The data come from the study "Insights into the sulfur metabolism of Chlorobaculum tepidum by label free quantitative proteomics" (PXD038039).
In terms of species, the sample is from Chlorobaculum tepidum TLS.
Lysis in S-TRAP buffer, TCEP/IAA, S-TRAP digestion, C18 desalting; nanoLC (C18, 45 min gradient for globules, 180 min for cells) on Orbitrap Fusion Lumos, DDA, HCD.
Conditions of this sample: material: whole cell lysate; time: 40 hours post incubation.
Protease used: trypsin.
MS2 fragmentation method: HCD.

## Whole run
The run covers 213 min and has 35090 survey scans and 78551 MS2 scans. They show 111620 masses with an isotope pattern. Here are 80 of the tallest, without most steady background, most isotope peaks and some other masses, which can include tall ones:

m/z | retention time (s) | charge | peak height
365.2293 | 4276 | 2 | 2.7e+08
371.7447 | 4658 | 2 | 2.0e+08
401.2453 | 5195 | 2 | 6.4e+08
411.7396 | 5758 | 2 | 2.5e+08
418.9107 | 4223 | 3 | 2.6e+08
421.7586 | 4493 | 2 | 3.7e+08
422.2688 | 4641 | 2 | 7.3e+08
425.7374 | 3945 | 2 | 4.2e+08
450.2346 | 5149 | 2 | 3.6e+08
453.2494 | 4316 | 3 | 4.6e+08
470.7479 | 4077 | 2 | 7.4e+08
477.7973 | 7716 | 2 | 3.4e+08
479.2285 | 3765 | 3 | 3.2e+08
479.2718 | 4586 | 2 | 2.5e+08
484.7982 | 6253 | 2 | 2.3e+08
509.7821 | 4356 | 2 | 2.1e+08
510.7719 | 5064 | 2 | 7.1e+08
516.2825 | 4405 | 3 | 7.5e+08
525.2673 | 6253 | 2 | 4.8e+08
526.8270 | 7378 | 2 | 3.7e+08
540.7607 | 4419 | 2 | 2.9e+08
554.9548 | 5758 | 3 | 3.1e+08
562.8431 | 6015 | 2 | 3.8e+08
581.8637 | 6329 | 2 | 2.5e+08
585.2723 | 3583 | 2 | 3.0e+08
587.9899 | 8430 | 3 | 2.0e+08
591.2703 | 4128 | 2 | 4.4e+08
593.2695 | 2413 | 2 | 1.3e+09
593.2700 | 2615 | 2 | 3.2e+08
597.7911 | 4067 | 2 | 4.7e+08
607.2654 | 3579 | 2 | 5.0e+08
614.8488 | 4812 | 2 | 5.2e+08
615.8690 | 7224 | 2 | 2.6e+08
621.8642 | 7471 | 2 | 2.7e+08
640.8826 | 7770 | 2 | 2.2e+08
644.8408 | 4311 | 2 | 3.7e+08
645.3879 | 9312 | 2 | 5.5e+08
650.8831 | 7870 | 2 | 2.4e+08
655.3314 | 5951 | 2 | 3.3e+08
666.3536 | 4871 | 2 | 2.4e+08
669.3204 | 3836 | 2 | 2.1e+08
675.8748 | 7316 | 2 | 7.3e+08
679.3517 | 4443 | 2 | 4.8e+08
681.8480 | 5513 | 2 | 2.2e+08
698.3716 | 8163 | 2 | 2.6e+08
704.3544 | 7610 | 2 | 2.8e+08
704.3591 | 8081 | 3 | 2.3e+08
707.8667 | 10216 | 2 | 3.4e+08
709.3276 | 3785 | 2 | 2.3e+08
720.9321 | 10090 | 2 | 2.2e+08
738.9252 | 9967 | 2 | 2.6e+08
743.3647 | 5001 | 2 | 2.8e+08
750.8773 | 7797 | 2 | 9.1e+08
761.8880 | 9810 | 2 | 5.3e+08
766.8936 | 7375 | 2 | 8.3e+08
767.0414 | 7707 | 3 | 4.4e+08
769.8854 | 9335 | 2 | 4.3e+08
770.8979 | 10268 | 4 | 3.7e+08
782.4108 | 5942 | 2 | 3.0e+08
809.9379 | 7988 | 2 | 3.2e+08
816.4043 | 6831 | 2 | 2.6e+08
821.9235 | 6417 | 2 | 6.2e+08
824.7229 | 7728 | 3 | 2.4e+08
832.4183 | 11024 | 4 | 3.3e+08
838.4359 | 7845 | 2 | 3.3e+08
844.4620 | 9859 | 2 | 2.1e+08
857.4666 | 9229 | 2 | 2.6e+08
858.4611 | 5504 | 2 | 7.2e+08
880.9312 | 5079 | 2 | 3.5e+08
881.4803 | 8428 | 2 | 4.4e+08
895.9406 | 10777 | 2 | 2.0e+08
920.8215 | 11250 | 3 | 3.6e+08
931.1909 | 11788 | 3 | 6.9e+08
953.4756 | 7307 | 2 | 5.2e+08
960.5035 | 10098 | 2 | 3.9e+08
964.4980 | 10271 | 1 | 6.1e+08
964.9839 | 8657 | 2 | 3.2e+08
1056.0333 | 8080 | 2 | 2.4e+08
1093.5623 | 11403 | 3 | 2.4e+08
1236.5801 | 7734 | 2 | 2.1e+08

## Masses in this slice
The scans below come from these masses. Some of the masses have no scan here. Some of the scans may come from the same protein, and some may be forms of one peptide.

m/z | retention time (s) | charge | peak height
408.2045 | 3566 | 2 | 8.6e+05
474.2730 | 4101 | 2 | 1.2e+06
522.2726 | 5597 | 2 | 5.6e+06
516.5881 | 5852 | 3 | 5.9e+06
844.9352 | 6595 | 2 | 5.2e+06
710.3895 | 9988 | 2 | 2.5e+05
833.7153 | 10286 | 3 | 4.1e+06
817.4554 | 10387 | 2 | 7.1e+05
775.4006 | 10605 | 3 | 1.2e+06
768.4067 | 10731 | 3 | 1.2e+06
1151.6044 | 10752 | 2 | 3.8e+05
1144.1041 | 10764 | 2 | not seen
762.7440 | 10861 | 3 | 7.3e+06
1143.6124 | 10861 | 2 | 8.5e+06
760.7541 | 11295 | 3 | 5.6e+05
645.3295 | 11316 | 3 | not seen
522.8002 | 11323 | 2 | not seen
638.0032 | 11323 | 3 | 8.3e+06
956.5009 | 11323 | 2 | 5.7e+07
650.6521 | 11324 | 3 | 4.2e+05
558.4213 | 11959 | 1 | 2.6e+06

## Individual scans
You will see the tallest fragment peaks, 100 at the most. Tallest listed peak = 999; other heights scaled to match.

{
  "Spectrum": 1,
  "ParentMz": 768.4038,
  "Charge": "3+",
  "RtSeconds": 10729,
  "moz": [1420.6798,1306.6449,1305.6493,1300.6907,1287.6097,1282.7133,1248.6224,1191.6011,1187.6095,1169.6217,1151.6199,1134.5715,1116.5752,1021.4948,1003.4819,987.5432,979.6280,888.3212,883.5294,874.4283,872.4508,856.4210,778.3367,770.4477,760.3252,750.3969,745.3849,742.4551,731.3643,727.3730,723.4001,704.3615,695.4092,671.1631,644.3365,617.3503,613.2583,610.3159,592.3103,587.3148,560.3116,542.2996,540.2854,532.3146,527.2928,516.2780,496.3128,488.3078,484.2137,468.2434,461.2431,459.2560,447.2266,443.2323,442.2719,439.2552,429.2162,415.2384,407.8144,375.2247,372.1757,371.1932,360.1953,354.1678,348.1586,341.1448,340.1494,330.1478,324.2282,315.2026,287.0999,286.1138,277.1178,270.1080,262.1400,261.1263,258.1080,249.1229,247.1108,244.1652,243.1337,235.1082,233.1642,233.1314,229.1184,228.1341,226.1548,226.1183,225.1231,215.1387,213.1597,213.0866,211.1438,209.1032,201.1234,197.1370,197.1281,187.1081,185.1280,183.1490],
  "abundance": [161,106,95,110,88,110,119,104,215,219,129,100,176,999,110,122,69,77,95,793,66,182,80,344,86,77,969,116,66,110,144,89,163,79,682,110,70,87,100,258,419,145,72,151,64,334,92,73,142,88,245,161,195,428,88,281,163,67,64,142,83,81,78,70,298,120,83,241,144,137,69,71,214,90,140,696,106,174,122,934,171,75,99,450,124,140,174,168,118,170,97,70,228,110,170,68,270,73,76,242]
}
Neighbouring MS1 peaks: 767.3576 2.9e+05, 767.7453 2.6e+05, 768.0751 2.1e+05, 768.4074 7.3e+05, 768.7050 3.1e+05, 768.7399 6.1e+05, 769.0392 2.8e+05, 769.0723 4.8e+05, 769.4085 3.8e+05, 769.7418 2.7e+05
ID: M(ox)LSIVPLLN(deam)GGGLFETGAGGSAPK 98%
Source protein: Isocitrate dehydrogenase [NADP] (icd, Q8KFH5)
Assigned peaks: internal PL-28 = 183.1490, b2-64 = 197.1281, internal LS = 201.1234, internal PL = 211.1438, internal IV = 213.1597, y2-18 = 226.1548, internal GGL = 228.1341, internal LN(deam) = 229.1184, a2 = 233.1314, y2 = 244.1652, internal FE-28 = 249.1229, b2 = 261.1263, internal FE = 277.1178, internal N(deam)GGG = 287.0999, y3 = 315.2026, internal PLL = 324.2282, b3-18 = 330.1478, b3 = 348.1586, internal PLLN(deam) = 439.2552, b4-18 = 443.2323, internal GLFE = 447.2266, y5 = 459.2560, b4 = 461.2431, b5-64 = 496.3128, y6 = 516.2780, a5 = 532.3146, b5-18 = 542.2996, b5 = 560.3116, y7 = 587.3148, y8 = 644.3365, y9-18 = 727.3730, a7 = 742.4551, y9 = 745.3849, b7 = 770.4477, y10-18 = 856.4210, y19(2+) = 872.4508, y10 = 874.4283, b8 = 883.5294, y11-18 = 1003.4819, y11 = 1021.4948, y12-18 = 1116.5752, y12 = 1134.5715, b12-18 = 1151.6199, b12 = 1169.6217, y13 = 1191.6011, y14 = 1248.6224, b13 = 1282.7133, y15 = 1305.6493, y15 isotope = 1306.6449, y16 = 1420.6798

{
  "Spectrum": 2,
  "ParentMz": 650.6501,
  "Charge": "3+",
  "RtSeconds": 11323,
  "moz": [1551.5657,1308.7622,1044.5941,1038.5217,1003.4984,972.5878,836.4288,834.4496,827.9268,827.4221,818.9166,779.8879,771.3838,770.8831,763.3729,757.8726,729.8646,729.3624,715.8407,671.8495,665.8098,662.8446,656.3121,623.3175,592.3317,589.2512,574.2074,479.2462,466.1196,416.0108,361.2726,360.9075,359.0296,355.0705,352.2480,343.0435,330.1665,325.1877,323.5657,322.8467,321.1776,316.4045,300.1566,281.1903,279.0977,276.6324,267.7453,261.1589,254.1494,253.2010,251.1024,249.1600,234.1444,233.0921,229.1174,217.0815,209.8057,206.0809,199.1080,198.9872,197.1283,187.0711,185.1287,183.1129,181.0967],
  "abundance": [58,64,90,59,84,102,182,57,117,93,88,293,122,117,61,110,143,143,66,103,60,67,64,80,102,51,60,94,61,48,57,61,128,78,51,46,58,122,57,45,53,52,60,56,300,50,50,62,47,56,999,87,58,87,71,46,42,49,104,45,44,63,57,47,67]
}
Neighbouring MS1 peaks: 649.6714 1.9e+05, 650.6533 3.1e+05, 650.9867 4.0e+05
ID: DYLTDLFPIIELGTSSK + a calcium ion in place of two protons (+37.947 Da) (site open) 90%
Source protein: Isocitrate dehydrogenase [NADP] (icd, Q8KFH5)
Assigned peaks: y2 = 234.1444, a2 = 251.1024, internal LF = 261.1589, b2 = 279.0977, internal ELG = 300.1566, y3 = 321.1776, y5 = 479.2462, y6 = 592.3317, y13(2+) = 729.3624, y13(2+) isotope = 729.8646, y14-18(2+) = 770.8831, y14-18(2+) isotope = 771.3838, y14(2+) = 779.8879, y15-18(2+) = 827.4221, y15-18(2+) isotope = 827.9268, y8 = 834.4496, y15(2+) = 836.4288, y10 = 1044.5941

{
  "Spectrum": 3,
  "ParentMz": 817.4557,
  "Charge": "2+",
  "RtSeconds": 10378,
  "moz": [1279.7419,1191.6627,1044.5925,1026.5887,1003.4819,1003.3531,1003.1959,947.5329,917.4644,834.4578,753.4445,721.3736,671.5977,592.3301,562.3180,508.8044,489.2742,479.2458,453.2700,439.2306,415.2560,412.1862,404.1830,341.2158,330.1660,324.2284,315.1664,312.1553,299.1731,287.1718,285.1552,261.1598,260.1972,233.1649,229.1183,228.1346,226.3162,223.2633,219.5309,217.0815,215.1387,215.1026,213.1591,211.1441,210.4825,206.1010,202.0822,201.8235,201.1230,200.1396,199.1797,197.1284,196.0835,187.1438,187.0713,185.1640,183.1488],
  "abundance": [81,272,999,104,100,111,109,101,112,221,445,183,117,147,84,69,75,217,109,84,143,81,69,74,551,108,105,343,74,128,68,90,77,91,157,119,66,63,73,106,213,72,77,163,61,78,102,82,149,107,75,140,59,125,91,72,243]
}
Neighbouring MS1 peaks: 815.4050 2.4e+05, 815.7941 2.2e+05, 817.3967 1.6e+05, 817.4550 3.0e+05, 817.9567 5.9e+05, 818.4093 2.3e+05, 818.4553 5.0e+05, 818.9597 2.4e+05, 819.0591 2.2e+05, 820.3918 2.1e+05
Compared with scan 2, the neutral mass is about 316.03 Da lighter. The peaks in common include that scan's y5, y6, y8 and y10.
ID: LTDLFPIIELGTSSK 99%
Source protein: Isocitrate dehydrogenase [NADP] (icd, Q8KFH5)
Assigned peaks: internal PI-28 = 183.1488, a2 = 187.1438, b2-18 = 197.1284, internal DL-28 = 201.1230, internal PI = 211.1441, b2 = 215.1387, internal TD = 217.0815, internal DL = 229.1183, internal LF-28 = 233.1649, internal LF = 261.1598, b3-18 = 312.1553, internal PII = 324.2284, b3 = 330.1660, internal PIIE = 453.2700, y5 = 479.2458, y6 = 592.3301, y7 = 721.3736, y8 = 834.4578, y9 = 947.5329, y10-18 = 1026.5887, y10 = 1044.5925, y11 = 1191.6627

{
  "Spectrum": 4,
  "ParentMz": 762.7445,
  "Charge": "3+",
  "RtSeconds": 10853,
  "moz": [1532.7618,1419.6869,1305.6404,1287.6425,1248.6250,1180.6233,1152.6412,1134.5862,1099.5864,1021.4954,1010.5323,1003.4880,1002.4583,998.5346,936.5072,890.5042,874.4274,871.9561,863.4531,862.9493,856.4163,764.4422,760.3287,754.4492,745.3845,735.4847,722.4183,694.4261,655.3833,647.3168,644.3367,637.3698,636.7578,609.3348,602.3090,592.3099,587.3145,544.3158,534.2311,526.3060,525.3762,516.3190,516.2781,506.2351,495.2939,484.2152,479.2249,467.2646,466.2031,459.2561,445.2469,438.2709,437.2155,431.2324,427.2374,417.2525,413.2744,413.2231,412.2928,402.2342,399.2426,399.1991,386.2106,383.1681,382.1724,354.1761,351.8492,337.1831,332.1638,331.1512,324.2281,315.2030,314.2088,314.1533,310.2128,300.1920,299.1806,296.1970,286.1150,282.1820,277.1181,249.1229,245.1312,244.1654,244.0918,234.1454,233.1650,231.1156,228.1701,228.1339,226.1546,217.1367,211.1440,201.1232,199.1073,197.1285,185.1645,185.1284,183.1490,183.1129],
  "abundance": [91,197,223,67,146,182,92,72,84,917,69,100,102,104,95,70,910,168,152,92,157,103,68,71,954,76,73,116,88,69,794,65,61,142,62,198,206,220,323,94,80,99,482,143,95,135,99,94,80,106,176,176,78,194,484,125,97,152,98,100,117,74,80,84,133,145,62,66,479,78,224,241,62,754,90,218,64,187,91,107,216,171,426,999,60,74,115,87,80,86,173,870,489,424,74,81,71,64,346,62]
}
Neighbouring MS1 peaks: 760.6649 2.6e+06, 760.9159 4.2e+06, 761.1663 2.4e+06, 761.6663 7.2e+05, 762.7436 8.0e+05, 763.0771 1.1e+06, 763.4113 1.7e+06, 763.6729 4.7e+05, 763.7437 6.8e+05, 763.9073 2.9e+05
Against scan 1, the neutral mass is about 16.98 Da lighter. The peaks in common include that scan's y7, y8, y9, y10, y11, y12, y14 and y15. Moved by the same mass: that scan's b12 to 1152.6412.
ID: MLSIVPLLNGGGLFETGAGGSAPK 99%
Source protein: Isocitrate dehydrogenase [NADP] (icd, Q8KFH5)
Assigned peaks: internal LS-18 = 183.1129, internal PL-28 = 183.1490, internal VP = 197.1285, internal LS = 201.1232, internal PL = 211.1440, a2 = 217.1367, y2-18 = 226.1546, internal LN = 228.1339, y2 = 244.1654, b2 = 245.1312, internal FE-28 = 249.1229, internal FE = 277.1181, internal SIV-18 = 282.1820, internal NGGG = 286.1150, internal LSI-18 = 296.1970, internal SIV = 300.1920, internal IVP = 310.2128, b3-18 = 314.1533, internal LSI = 314.2088, y3 = 315.2030, internal PLL = 324.2281, b3 = 332.1638, y4 = 402.2342, internal LSIV = 413.2744, a4 = 417.2525, b4-18 = 427.2374, internal PLLN = 438.2709, b4 = 445.2469, y5 = 459.2561, internal PLLNG = 495.2939, y6 = 516.2781, a5 = 516.3190, b5-18 = 526.3060, b5 = 544.3158, y7 = 587.3145, y8 = 644.3367, y9 = 745.3845, b7 = 754.4492, y10-18 = 856.4163, y19-18(2+) = 862.9493, y19-18(2+) isotope = 863.4531, y19(2+) = 871.9561, y10 = 874.4274, y11-18 = 1003.4880, y11 = 1021.4954, y12 = 1134.5862, b12 = 1152.6412, y14 = 1248.6250, y15-18 = 1287.6425, y15 = 1305.6404, y16 = 1419.6869, y17 = 1532.7618

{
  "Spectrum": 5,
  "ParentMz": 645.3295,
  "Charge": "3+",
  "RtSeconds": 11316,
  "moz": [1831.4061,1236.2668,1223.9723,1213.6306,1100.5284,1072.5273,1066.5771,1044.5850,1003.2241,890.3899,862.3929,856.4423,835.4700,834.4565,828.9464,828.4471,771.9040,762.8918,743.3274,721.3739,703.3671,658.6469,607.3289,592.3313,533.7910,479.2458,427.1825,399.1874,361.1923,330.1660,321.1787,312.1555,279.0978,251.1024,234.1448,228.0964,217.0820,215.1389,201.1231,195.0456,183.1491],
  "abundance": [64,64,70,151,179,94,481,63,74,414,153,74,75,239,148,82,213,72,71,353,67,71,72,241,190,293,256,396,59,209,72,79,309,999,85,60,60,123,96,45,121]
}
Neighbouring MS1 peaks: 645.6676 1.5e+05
Against scan 2, this peptide measures about 15.96 Da lighter. Recurring here: that scan's b2, y2, y3, y5, y6, y8 and y10. Moved by the same mass, divided by the ion's charge: scan 2's y14(2+) to 771.9040, y15(2+) to 828.4471.
ID: DYLTDLFPIIELGTSSK and a sodium ion in place of a proton (+21.982 Da), position not fixed by the fragments 90%
Source protein: Isocitrate dehydrogenase [NADP] (icd, Q8KFH5)
Assigned peaks: internal LT = 215.1389, y2 = 234.1448, a2 = 251.1024, b2 = 279.0978, y3 = 321.1787, y7(2+) = 361.1923, y5 = 479.2458, y6 = 592.3313, y7-18 = 703.3671, y7 = 721.3739, b6 = 743.3274, y14(2+) = 771.9040, y15(2+) = 828.4471, y15(2+) isotope = 828.9464, y8 = 834.4565, a7 = 862.3929, b7 = 890.3899, y10 = 1044.5850, a9 = 1072.5273, b9 = 1100.5284

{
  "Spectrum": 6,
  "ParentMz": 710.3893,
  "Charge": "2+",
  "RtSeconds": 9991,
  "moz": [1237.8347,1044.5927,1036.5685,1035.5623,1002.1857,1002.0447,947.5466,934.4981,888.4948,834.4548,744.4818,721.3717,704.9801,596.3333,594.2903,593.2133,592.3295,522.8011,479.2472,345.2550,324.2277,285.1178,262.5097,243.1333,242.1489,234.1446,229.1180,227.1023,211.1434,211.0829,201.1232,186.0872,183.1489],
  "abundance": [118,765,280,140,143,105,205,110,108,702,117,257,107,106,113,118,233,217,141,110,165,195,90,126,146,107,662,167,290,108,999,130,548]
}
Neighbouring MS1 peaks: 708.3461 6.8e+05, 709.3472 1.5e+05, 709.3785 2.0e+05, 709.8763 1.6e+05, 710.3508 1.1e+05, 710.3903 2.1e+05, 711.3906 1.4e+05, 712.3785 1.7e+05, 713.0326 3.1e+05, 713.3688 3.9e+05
Compared with scan 3, this peptide measures about 214.13 Da lighter. Recurring here: scan 3's y5, y6, y7, y8, y9 and y10.
ID: DLFPIIELGTSSK 99%
Source protein: Isocitrate dehydrogenase [NADP] (icd, Q8KFH5)
Assigned peaks: internal PI-28 = 183.1489, a2 = 201.1232, internal PI = 211.1434, b2 = 229.1180, y2 = 234.1446, internal IE = 243.1333, internal PII = 324.2277, y5 = 479.2472, y10(2+) = 522.8011, y6 = 592.3295, y11(2+) = 596.3333, y7 = 721.3717, y8 = 834.4548, y9 = 947.5466, y10 = 1044.5927

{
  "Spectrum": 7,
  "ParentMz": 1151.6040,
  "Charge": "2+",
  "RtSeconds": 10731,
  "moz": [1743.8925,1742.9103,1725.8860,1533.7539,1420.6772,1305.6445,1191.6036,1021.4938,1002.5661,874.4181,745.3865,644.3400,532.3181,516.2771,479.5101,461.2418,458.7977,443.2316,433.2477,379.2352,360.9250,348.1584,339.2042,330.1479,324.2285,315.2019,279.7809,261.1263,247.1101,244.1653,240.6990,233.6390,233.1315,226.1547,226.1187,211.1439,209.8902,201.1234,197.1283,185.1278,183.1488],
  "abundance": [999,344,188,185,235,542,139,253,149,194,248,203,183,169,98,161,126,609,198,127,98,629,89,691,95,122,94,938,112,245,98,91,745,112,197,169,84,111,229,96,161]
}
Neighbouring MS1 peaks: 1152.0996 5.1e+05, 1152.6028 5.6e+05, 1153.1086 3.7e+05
Compared with scan 1, the neutral mass is about 1.00 Da lighter. Shared peaks include that scan's y3, y6, y8, y9, y10, y11, y13 and y15.
ID: M(ox)LSIVPLLNGGGLFETGAGGSAPK 99%
Source protein: Isocitrate dehydrogenase [NADP] (icd, Q8KFH5)
Assigned peaks: internal PL-28 = 183.1488, b2-64 = 197.1283, internal LS = 201.1234, internal PL = 211.1439, y2-18 = 226.1547, a2 = 233.1315, y2 = 244.1653, b2 = 261.1263, y3 = 315.2019, internal PLL = 324.2285, b3-18 = 330.1479, b3 = 348.1584, a4 = 433.2477, b4-18 = 443.2316, b4 = 461.2418, y6 = 516.2771, y8 = 644.3400, y9 = 745.3865, y10 = 874.4181, y11 = 1021.4938, y13 = 1191.6036, y15 = 1305.6445, y19-17 = 1725.8860, y19 = 1742.9103

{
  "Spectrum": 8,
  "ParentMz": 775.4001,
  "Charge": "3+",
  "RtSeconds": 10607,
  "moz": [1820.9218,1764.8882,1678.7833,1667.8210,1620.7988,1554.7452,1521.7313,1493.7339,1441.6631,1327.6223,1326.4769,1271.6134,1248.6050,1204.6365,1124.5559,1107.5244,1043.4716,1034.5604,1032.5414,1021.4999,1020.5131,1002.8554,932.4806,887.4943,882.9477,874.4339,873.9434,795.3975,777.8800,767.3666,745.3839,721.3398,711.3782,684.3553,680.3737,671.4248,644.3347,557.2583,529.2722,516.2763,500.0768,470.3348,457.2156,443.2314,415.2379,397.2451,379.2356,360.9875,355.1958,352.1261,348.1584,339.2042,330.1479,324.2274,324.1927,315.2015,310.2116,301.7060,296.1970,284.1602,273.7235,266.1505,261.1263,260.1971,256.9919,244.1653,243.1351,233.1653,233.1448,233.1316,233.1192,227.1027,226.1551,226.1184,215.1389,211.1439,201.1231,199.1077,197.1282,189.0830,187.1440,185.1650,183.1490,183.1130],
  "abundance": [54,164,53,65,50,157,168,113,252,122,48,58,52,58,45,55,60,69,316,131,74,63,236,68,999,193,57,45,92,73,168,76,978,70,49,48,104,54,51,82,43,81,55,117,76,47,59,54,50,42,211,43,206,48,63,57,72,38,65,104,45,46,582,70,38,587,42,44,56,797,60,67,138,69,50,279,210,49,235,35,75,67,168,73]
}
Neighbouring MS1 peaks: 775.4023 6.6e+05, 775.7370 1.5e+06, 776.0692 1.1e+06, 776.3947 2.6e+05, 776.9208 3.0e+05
Against scan 7, the neutral mass is about 21.99 Da heavier. The peaks in common include scan 7's b2, b3, y2, y3, y6, y8 and y9. Shifted by that mass: that scan's y11 to 1043.4716, y15 to 1327.6223, y19 to 1764.8882.
ID: M(ox)LSIVPLLNGGGLFETGAGGSAPK plus a sodium ion in place of a proton (+21.982 Da), site not determined 90%
Source protein: Isocitrate dehydrogenase [NADP] (icd, Q8KFH5)
Assigned peaks: internal LS-18 = 183.1130, internal PL-28 = 183.1490, b2-64 = 197.1282, internal LS = 201.1231, internal PL = 211.1439, y2-18 = 226.1551, a2 = 233.1316, y2 = 244.1653, b2 = 261.1263, b3-64 = 284.1602, internal IVP = 310.2116, y3 = 315.2015, internal PLL = 324.2274, b3-18 = 330.1479, b3 = 348.1584, b4-64 = 397.2451, b4-18 = 443.2314, y6 = 516.2763, y8 = 644.3347, y16(2+) = 721.3398, y9 = 745.3839, y17(2+) = 777.8800, y19-18(2+) = 873.9434, y19-17(2+) = 874.4339, y19(2+) = 882.9477, y20(2+) = 932.4806, y22(2+) = 1032.5414, y11 = 1043.4716, y15 = 1327.6223, y16 = 1441.6631, y17 = 1554.7452, y18 = 1667.8210, y19 = 1764.8882

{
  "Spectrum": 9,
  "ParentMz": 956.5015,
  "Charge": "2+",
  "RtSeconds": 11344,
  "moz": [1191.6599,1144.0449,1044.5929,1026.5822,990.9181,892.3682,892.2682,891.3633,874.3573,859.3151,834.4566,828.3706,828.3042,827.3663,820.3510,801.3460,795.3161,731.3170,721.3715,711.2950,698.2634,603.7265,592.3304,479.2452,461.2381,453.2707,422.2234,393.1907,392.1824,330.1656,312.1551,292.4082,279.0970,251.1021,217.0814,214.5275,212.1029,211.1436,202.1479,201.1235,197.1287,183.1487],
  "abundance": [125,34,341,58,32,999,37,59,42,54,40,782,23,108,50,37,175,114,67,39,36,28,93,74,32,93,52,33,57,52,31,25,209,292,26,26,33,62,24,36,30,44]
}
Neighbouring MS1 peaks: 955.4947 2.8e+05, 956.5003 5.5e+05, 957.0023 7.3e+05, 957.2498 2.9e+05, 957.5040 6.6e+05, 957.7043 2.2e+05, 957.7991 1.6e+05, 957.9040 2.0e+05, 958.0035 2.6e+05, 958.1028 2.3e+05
Relative to scan 5, the neutral mass is about 21.98 Da lighter. The peaks in common include scan 5's b2, y5, y6, y7, y8 and y10.
ID: DYLTDLFPIIELGTSSK 99%
Source protein: Isocitrate dehydrogenase [NADP] (icd, Q8KFH5)
Assigned peaks: a2 = 251.1021, b2 = 279.0970, internal LTD-18 = 312.1551, internal LTD = 330.1656, b3 = 392.1824, y4 = 422.2234, internal PIIE = 453.2707, y5-18 = 461.2381, y5 = 479.2452, y6 = 592.3304, y7 = 721.3715, y8 = 834.4566, y10-18 = 1026.5822, y10 = 1044.5929, y11 = 1191.6599

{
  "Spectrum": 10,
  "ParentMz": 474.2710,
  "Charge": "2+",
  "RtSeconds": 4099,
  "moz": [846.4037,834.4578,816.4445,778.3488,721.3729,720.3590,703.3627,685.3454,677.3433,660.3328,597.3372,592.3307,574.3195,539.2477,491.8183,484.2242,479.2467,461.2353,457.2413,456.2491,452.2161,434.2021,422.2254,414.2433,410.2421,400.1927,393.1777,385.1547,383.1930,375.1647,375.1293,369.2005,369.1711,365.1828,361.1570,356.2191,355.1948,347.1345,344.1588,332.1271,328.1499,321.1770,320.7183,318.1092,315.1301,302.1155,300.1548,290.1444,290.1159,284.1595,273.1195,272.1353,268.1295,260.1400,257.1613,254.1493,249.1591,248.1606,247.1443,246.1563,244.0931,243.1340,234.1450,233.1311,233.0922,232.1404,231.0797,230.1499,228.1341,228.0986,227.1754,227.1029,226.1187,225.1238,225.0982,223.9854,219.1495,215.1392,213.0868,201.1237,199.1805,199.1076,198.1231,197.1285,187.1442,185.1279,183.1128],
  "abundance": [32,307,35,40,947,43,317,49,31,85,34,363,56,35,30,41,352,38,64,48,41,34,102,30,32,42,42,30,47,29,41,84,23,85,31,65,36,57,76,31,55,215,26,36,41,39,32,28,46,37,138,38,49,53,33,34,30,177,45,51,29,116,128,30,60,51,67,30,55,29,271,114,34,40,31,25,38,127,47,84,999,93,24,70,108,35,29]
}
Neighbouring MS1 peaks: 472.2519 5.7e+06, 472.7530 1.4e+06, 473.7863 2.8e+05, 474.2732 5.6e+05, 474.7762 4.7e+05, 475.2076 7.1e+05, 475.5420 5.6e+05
Compared with scan 6, this peptide measures about 472.24 Da lighter. Recurring here: scan 6's y2, y5, y6, y7 and y8.
ID: IIELGTSSK 90%
Source protein: Isocitrate dehydrogenase [NADP] (icd, Q8KFH5)
Assigned peaks: a2 = 199.1805, internal IE-28 = 215.1392, internal IE-18 = 225.1238, b2 = 227.1754, y2 = 234.1450, internal IE = 243.1340, internal ELG = 300.1548, y3 = 321.1770, b3 = 356.2191, y4 = 422.2254, y5-18 = 461.2353, y5 = 479.2467, y6-18 = 574.3195, y6 = 592.3307, y7-18 = 703.3627, y7 = 721.3729, y8-18 = 816.4445, y8 = 834.4578

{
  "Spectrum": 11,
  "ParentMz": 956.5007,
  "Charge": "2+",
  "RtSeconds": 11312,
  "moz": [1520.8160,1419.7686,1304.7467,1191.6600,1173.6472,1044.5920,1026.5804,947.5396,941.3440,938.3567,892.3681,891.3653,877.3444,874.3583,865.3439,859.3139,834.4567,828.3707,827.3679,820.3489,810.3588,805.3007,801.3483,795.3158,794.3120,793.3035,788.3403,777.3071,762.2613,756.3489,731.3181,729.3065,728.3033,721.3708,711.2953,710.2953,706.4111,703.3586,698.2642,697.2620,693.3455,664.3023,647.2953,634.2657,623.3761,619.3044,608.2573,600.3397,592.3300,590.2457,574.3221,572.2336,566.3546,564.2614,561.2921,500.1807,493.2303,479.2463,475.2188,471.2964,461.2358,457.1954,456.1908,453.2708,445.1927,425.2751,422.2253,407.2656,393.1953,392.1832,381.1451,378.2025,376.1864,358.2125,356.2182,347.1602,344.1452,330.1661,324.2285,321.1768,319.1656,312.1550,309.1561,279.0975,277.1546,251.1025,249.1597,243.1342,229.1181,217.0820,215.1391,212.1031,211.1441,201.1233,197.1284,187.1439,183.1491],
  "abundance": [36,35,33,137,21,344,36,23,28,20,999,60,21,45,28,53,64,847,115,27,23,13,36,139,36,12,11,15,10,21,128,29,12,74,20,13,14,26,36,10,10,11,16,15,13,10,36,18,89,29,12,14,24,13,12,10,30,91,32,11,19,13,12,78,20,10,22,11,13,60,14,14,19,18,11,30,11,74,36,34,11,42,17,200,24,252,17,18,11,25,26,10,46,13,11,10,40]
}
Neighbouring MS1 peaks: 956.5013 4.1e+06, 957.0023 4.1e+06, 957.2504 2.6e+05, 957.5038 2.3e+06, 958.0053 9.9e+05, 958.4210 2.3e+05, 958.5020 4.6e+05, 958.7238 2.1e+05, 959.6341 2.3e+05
The same precursor as scan 9. The peaks in common include that scan's b3, y4, y5, y6, y7, y8, y10 and y11.
ID: DYLTDLFPIIELGTSSK 99%
Source protein: Isocitrate dehydrogenase [NADP] (icd, Q8KFH5)
Assigned peaks: a2 = 251.1025, b2 = 279.0975, internal LTD-18 = 312.1550, y3 = 321.1768, internal PII = 324.2285, internal LTD = 330.1661, internal IIE = 356.2182, internal LFP = 358.2125, internal DLF = 376.1864, internal YLT = 378.2025, b3 = 392.1832, y4 = 422.2253, internal PIIE = 453.2708, y5-18 = 461.2358, internal LFPI = 471.2964, b4-18 = 475.2188, y5 = 479.2463, b4 = 493.2303, internal PIIEL = 566.3546, y6-18 = 574.3221, b5-18 = 590.2457, y6 = 592.3300, b5 = 608.2573, internal PIIELG = 623.3761, y7-18 = 703.3586, y7 = 721.3708, y8 = 834.4567, y9 = 947.5396, y10-18 = 1026.5804, y10 = 1044.5920, y11-18 = 1173.6472, y11 = 1191.6600, y12 = 1304.7467, y13 = 1419.7686, y14 = 1520.8160

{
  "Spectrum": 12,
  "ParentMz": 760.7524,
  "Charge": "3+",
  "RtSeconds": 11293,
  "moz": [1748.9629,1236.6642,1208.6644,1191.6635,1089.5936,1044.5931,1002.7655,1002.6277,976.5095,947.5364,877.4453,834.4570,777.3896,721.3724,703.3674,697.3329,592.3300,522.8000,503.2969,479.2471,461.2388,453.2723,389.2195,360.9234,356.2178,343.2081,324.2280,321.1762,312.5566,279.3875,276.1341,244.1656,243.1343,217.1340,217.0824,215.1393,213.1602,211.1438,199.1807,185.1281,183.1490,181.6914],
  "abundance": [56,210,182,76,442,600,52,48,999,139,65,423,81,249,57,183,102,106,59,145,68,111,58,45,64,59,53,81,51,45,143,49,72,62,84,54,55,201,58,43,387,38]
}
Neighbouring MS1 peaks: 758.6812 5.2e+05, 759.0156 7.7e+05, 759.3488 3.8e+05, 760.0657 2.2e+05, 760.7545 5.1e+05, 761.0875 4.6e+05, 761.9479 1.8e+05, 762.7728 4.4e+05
Against scan 9, the neutral mass is about 368.25 Da heavier. Shared peaks include scan 9's y5, y6, y7, y8, y10 and y11.
ID: VLRDYLTDLFPIIELGTSSK 99%
Source protein: Isocitrate dehydrogenase [NADP] (icd, Q8KFH5)
Assigned peaks: internal PI-28 = 183.1490, internal PI = 211.1438, b2 = 213.1602, internal LT = 215.1393, internal TD = 217.0824, internal IE = 243.1343, y3 = 321.1762, internal PII = 324.2280, internal IIE = 356.2178, internal PIIE = 453.2723, y5-18 = 461.2388, y5 = 479.2471, y10(2+) = 522.8000, y6 = 592.3300, y7-18 = 703.3674, y7 = 721.3724, y8 = 834.4570, y9 = 947.5364, b8 = 976.5095, y10 = 1044.5931, b9 = 1089.5936, y11 = 1191.6635, a10 = 1208.6644, b10 = 1236.6642

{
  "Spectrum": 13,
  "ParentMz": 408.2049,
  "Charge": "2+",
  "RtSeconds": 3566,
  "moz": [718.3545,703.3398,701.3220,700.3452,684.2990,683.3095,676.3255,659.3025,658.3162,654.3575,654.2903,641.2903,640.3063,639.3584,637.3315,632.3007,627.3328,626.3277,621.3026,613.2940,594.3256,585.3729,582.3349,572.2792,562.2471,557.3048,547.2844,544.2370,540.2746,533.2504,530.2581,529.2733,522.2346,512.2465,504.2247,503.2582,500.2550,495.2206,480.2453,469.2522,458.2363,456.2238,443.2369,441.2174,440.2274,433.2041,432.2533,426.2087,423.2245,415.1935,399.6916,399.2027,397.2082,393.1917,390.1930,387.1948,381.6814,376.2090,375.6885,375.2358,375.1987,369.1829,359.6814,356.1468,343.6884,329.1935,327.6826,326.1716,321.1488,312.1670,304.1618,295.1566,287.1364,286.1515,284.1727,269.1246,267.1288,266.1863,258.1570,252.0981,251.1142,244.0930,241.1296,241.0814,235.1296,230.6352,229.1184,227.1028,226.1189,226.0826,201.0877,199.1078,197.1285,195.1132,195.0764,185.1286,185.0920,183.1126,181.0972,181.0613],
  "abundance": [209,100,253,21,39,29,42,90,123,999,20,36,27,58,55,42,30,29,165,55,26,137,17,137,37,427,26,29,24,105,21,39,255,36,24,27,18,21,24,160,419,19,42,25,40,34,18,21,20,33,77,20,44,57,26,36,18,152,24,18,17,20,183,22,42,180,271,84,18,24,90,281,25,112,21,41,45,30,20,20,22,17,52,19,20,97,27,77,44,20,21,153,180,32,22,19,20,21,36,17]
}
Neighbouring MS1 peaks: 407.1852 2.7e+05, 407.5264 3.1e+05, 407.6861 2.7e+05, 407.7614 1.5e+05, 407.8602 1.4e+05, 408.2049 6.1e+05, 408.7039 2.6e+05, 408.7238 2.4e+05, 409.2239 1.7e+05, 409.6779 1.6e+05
ID: PPVEAM(ox)R 90%
Source protein: Isocitrate dehydrogenase [NADP] (icd, Q8KFH5)
Assigned peaks: b2 = 195.1132, y2-64 = 258.1570, a3 = 266.1863, y6-64(2+) = 327.6826, y3-64 = 329.1935, y6(2+) = 359.6814, prec-64(2+) = 376.2090, y3 = 393.1917, prec-18(2+) = 399.2027, prec-17(2+) = 399.6916, b4 = 423.2245, y4-64 = 458.2363, y4-18 = 504.2247, y4 = 522.2346, y5-64 = 557.3048, y5 = 621.3026, b6 = 641.2903, y6-64 = 654.3575, y6-18 = 700.3452, y6-17 = 701.3220, y6 = 718.3545

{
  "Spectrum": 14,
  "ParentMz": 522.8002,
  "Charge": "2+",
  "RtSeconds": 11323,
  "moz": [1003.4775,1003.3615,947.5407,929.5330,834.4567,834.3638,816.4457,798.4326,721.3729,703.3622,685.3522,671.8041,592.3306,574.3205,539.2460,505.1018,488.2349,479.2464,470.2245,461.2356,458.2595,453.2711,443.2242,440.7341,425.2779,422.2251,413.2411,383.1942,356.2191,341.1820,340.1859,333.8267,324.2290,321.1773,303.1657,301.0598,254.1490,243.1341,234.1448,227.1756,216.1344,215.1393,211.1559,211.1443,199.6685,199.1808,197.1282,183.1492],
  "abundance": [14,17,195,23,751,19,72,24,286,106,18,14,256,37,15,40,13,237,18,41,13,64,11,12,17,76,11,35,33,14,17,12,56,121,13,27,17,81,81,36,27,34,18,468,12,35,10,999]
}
Compared with scan 10, this peptide measures about 97.06 Da heavier. Shared peaks include scan 10's y2, y3, y4, y5, y6, y7 and y8. Shifted by that mass: scan 10's b2 to 324.2290 (b3 here), b3 to 453.2711 (b4 here).
ID: PIIELGTSSK 99%
Source protein: Isocitrate dehydrogenase [NADP] (icd, Q8KFH5)
Assigned peaks: a2 = 183.1492, internal II-28 = 199.1808, b2 = 211.1443, internal IE-28 = 215.1393, y2-18 = 216.1344, internal II = 227.1756, y2 = 234.1448, internal IE = 243.1341, y3-18 = 303.1657, y3 = 321.1773, b3 = 324.2290, internal IIE = 356.2191, internal IELG = 413.2411, y4 = 422.2251, a4 = 425.2779, b4 = 453.2711, y5-18 = 461.2356, y5 = 479.2464, y6-18 = 574.3205, y6 = 592.3306, y7-18 = 703.3622, y7 = 721.3729, y8-18 = 816.4457, y8 = 834.4567, y9-18 = 929.5330, y9 = 947.5407

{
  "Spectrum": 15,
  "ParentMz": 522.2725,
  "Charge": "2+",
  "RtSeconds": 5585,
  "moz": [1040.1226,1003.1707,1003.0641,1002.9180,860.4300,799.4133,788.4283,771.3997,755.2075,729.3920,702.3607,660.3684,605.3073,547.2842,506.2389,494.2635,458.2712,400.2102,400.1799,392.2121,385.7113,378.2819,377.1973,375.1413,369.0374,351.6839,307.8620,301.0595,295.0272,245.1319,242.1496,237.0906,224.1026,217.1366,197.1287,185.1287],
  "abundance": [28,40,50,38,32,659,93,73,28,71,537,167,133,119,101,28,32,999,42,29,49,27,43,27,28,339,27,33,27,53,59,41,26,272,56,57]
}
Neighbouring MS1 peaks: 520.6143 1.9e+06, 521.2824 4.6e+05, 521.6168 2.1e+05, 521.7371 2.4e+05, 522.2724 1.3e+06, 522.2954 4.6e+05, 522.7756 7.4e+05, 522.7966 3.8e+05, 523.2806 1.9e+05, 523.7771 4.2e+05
ID: IMPPVEAMR 99%
Source protein: Isocitrate dehydrogenase [NADP] (icd, Q8KFH5)
Assigned peaks: internal PV = 197.1287, a2 = 217.1366, b2 = 245.1319, y6(2+) = 351.6839, y3 = 377.1973, y7(2+) = 400.2102, internal PPVEA = 494.2635, y4 = 506.2389, y5 = 605.3073, y6 = 702.3607, y7 = 799.4133

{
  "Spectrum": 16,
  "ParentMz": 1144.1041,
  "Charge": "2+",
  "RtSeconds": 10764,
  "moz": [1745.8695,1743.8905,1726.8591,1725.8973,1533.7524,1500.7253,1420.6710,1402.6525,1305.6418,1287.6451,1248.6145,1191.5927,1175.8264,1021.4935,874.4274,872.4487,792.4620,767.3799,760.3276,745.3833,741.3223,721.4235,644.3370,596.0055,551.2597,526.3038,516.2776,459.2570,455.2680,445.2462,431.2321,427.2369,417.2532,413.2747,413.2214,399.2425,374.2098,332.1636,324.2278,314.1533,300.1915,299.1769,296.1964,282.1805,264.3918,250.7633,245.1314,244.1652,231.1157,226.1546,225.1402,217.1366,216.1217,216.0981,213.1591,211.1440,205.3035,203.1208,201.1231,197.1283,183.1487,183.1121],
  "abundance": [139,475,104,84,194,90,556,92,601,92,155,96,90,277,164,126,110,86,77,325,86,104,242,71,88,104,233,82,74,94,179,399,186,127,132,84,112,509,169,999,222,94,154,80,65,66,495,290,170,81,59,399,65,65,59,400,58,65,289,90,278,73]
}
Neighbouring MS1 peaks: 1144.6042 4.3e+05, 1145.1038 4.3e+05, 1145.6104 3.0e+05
Relative to scan 4, the neutral mass is about 0.98 Da heavier. Shared peaks include scan 4's y5, y6, y8, y9, y10, y11, y14 and y15. Shifted by that mass, divided by the ion's charge: scan 4's y16 to 1420.6710, y17 to 1533.7524, y19(2+) to 872.4487.
ID: MLSIVPLLN(deam)GGGLFETGAGGSAPK 99%
Source protein: Isocitrate dehydrogenase [NADP] (icd, Q8KFH5)
Assigned peaks: internal LS-18 = 183.1121, internal PL-28 = 183.1487, internal VP = 197.1283, internal LS = 201.1231, internal PL = 211.1440, internal IV = 213.1591, internal GSA = 216.0981, a2 = 217.1366, y2-18 = 226.1546, y2 = 244.1652, b2 = 245.1314, internal SIV-18 = 282.1805, internal SIV = 300.1915, b3-18 = 314.1533, internal PLL = 324.2278, b3 = 332.1636, internal LSIV = 413.2747, a4 = 417.2532, b4-18 = 427.2369, b4 = 445.2462, y5 = 459.2570, y6 = 516.2776, b5-18 = 526.3038, y8 = 644.3370, y9 = 745.3833, y17(2+) = 767.3799, y19(2+) = 872.4487, y10 = 874.4274, y11 = 1021.4935, y13 = 1191.5927, y14 = 1248.6145, y15 = 1305.6418, y16-18 = 1402.6525, y16 = 1420.6710, y17 = 1533.7524, y19-17 = 1726.8591, y19 = 1743.8905

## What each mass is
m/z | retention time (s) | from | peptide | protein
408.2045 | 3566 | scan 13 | PPVEAM(ox)R | icd
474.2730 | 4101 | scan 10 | IIELGTSSK | icd
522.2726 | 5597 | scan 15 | IMPPVEAMR | icd
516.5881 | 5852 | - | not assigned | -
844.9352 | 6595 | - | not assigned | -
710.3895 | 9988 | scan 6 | DLFPIIELGTSSK | icd
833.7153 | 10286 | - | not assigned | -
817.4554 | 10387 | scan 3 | LTDLFPIIELGTSSK | icd
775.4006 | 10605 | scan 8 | M(ox)LSIVPLLNGGGLFETGAGGSAPK plus a sodium ion in place of a proton (+21.982 Da), site not determined | icd
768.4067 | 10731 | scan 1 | M(ox)LSIVPLLN(deam)GGGLFETGAGGSAPK | icd
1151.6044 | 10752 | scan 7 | M(ox)LSIVPLLNGGGLFETGAGGSAPK | icd
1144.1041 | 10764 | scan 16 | MLSIVPLLN(deam)GGGLFETGAGGSAPK | icd
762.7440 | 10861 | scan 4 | MLSIVPLLNGGGLFETGAGGSAPK | icd
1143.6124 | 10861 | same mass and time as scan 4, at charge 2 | MLSIVPLLNGGGLFETGAGGSAPK | icd
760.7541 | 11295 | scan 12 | VLRDYLTDLFPIIELGTSSK | icd
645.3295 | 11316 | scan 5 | DYLTDLFPIIELGTSSK with a sodium ion in place of a proton (+21.982 Da); the site is not settled | icd
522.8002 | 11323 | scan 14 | PIIELGTSSK | icd
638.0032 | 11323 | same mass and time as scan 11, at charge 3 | DYLTDLFPIIELGTSSK | icd
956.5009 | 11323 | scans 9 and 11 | DYLTDLFPIIELGTSSK | icd
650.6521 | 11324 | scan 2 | DYLTDLFPIIELGTSSK with a calcium ion in place of two protons (+37.947 Da) (unlocalised) | icd
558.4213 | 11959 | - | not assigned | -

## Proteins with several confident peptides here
- Scans 1, 2, 3, 4, 5, 6, 7, 8, 9, 10, 11, 12, 13, 14, 15 and 16: 9 peptides of Isocitrate dehydrogenase [NADP] (icd, Q8KFH5). These scans cover residues 519-527 and 546-589 of its 741 residues.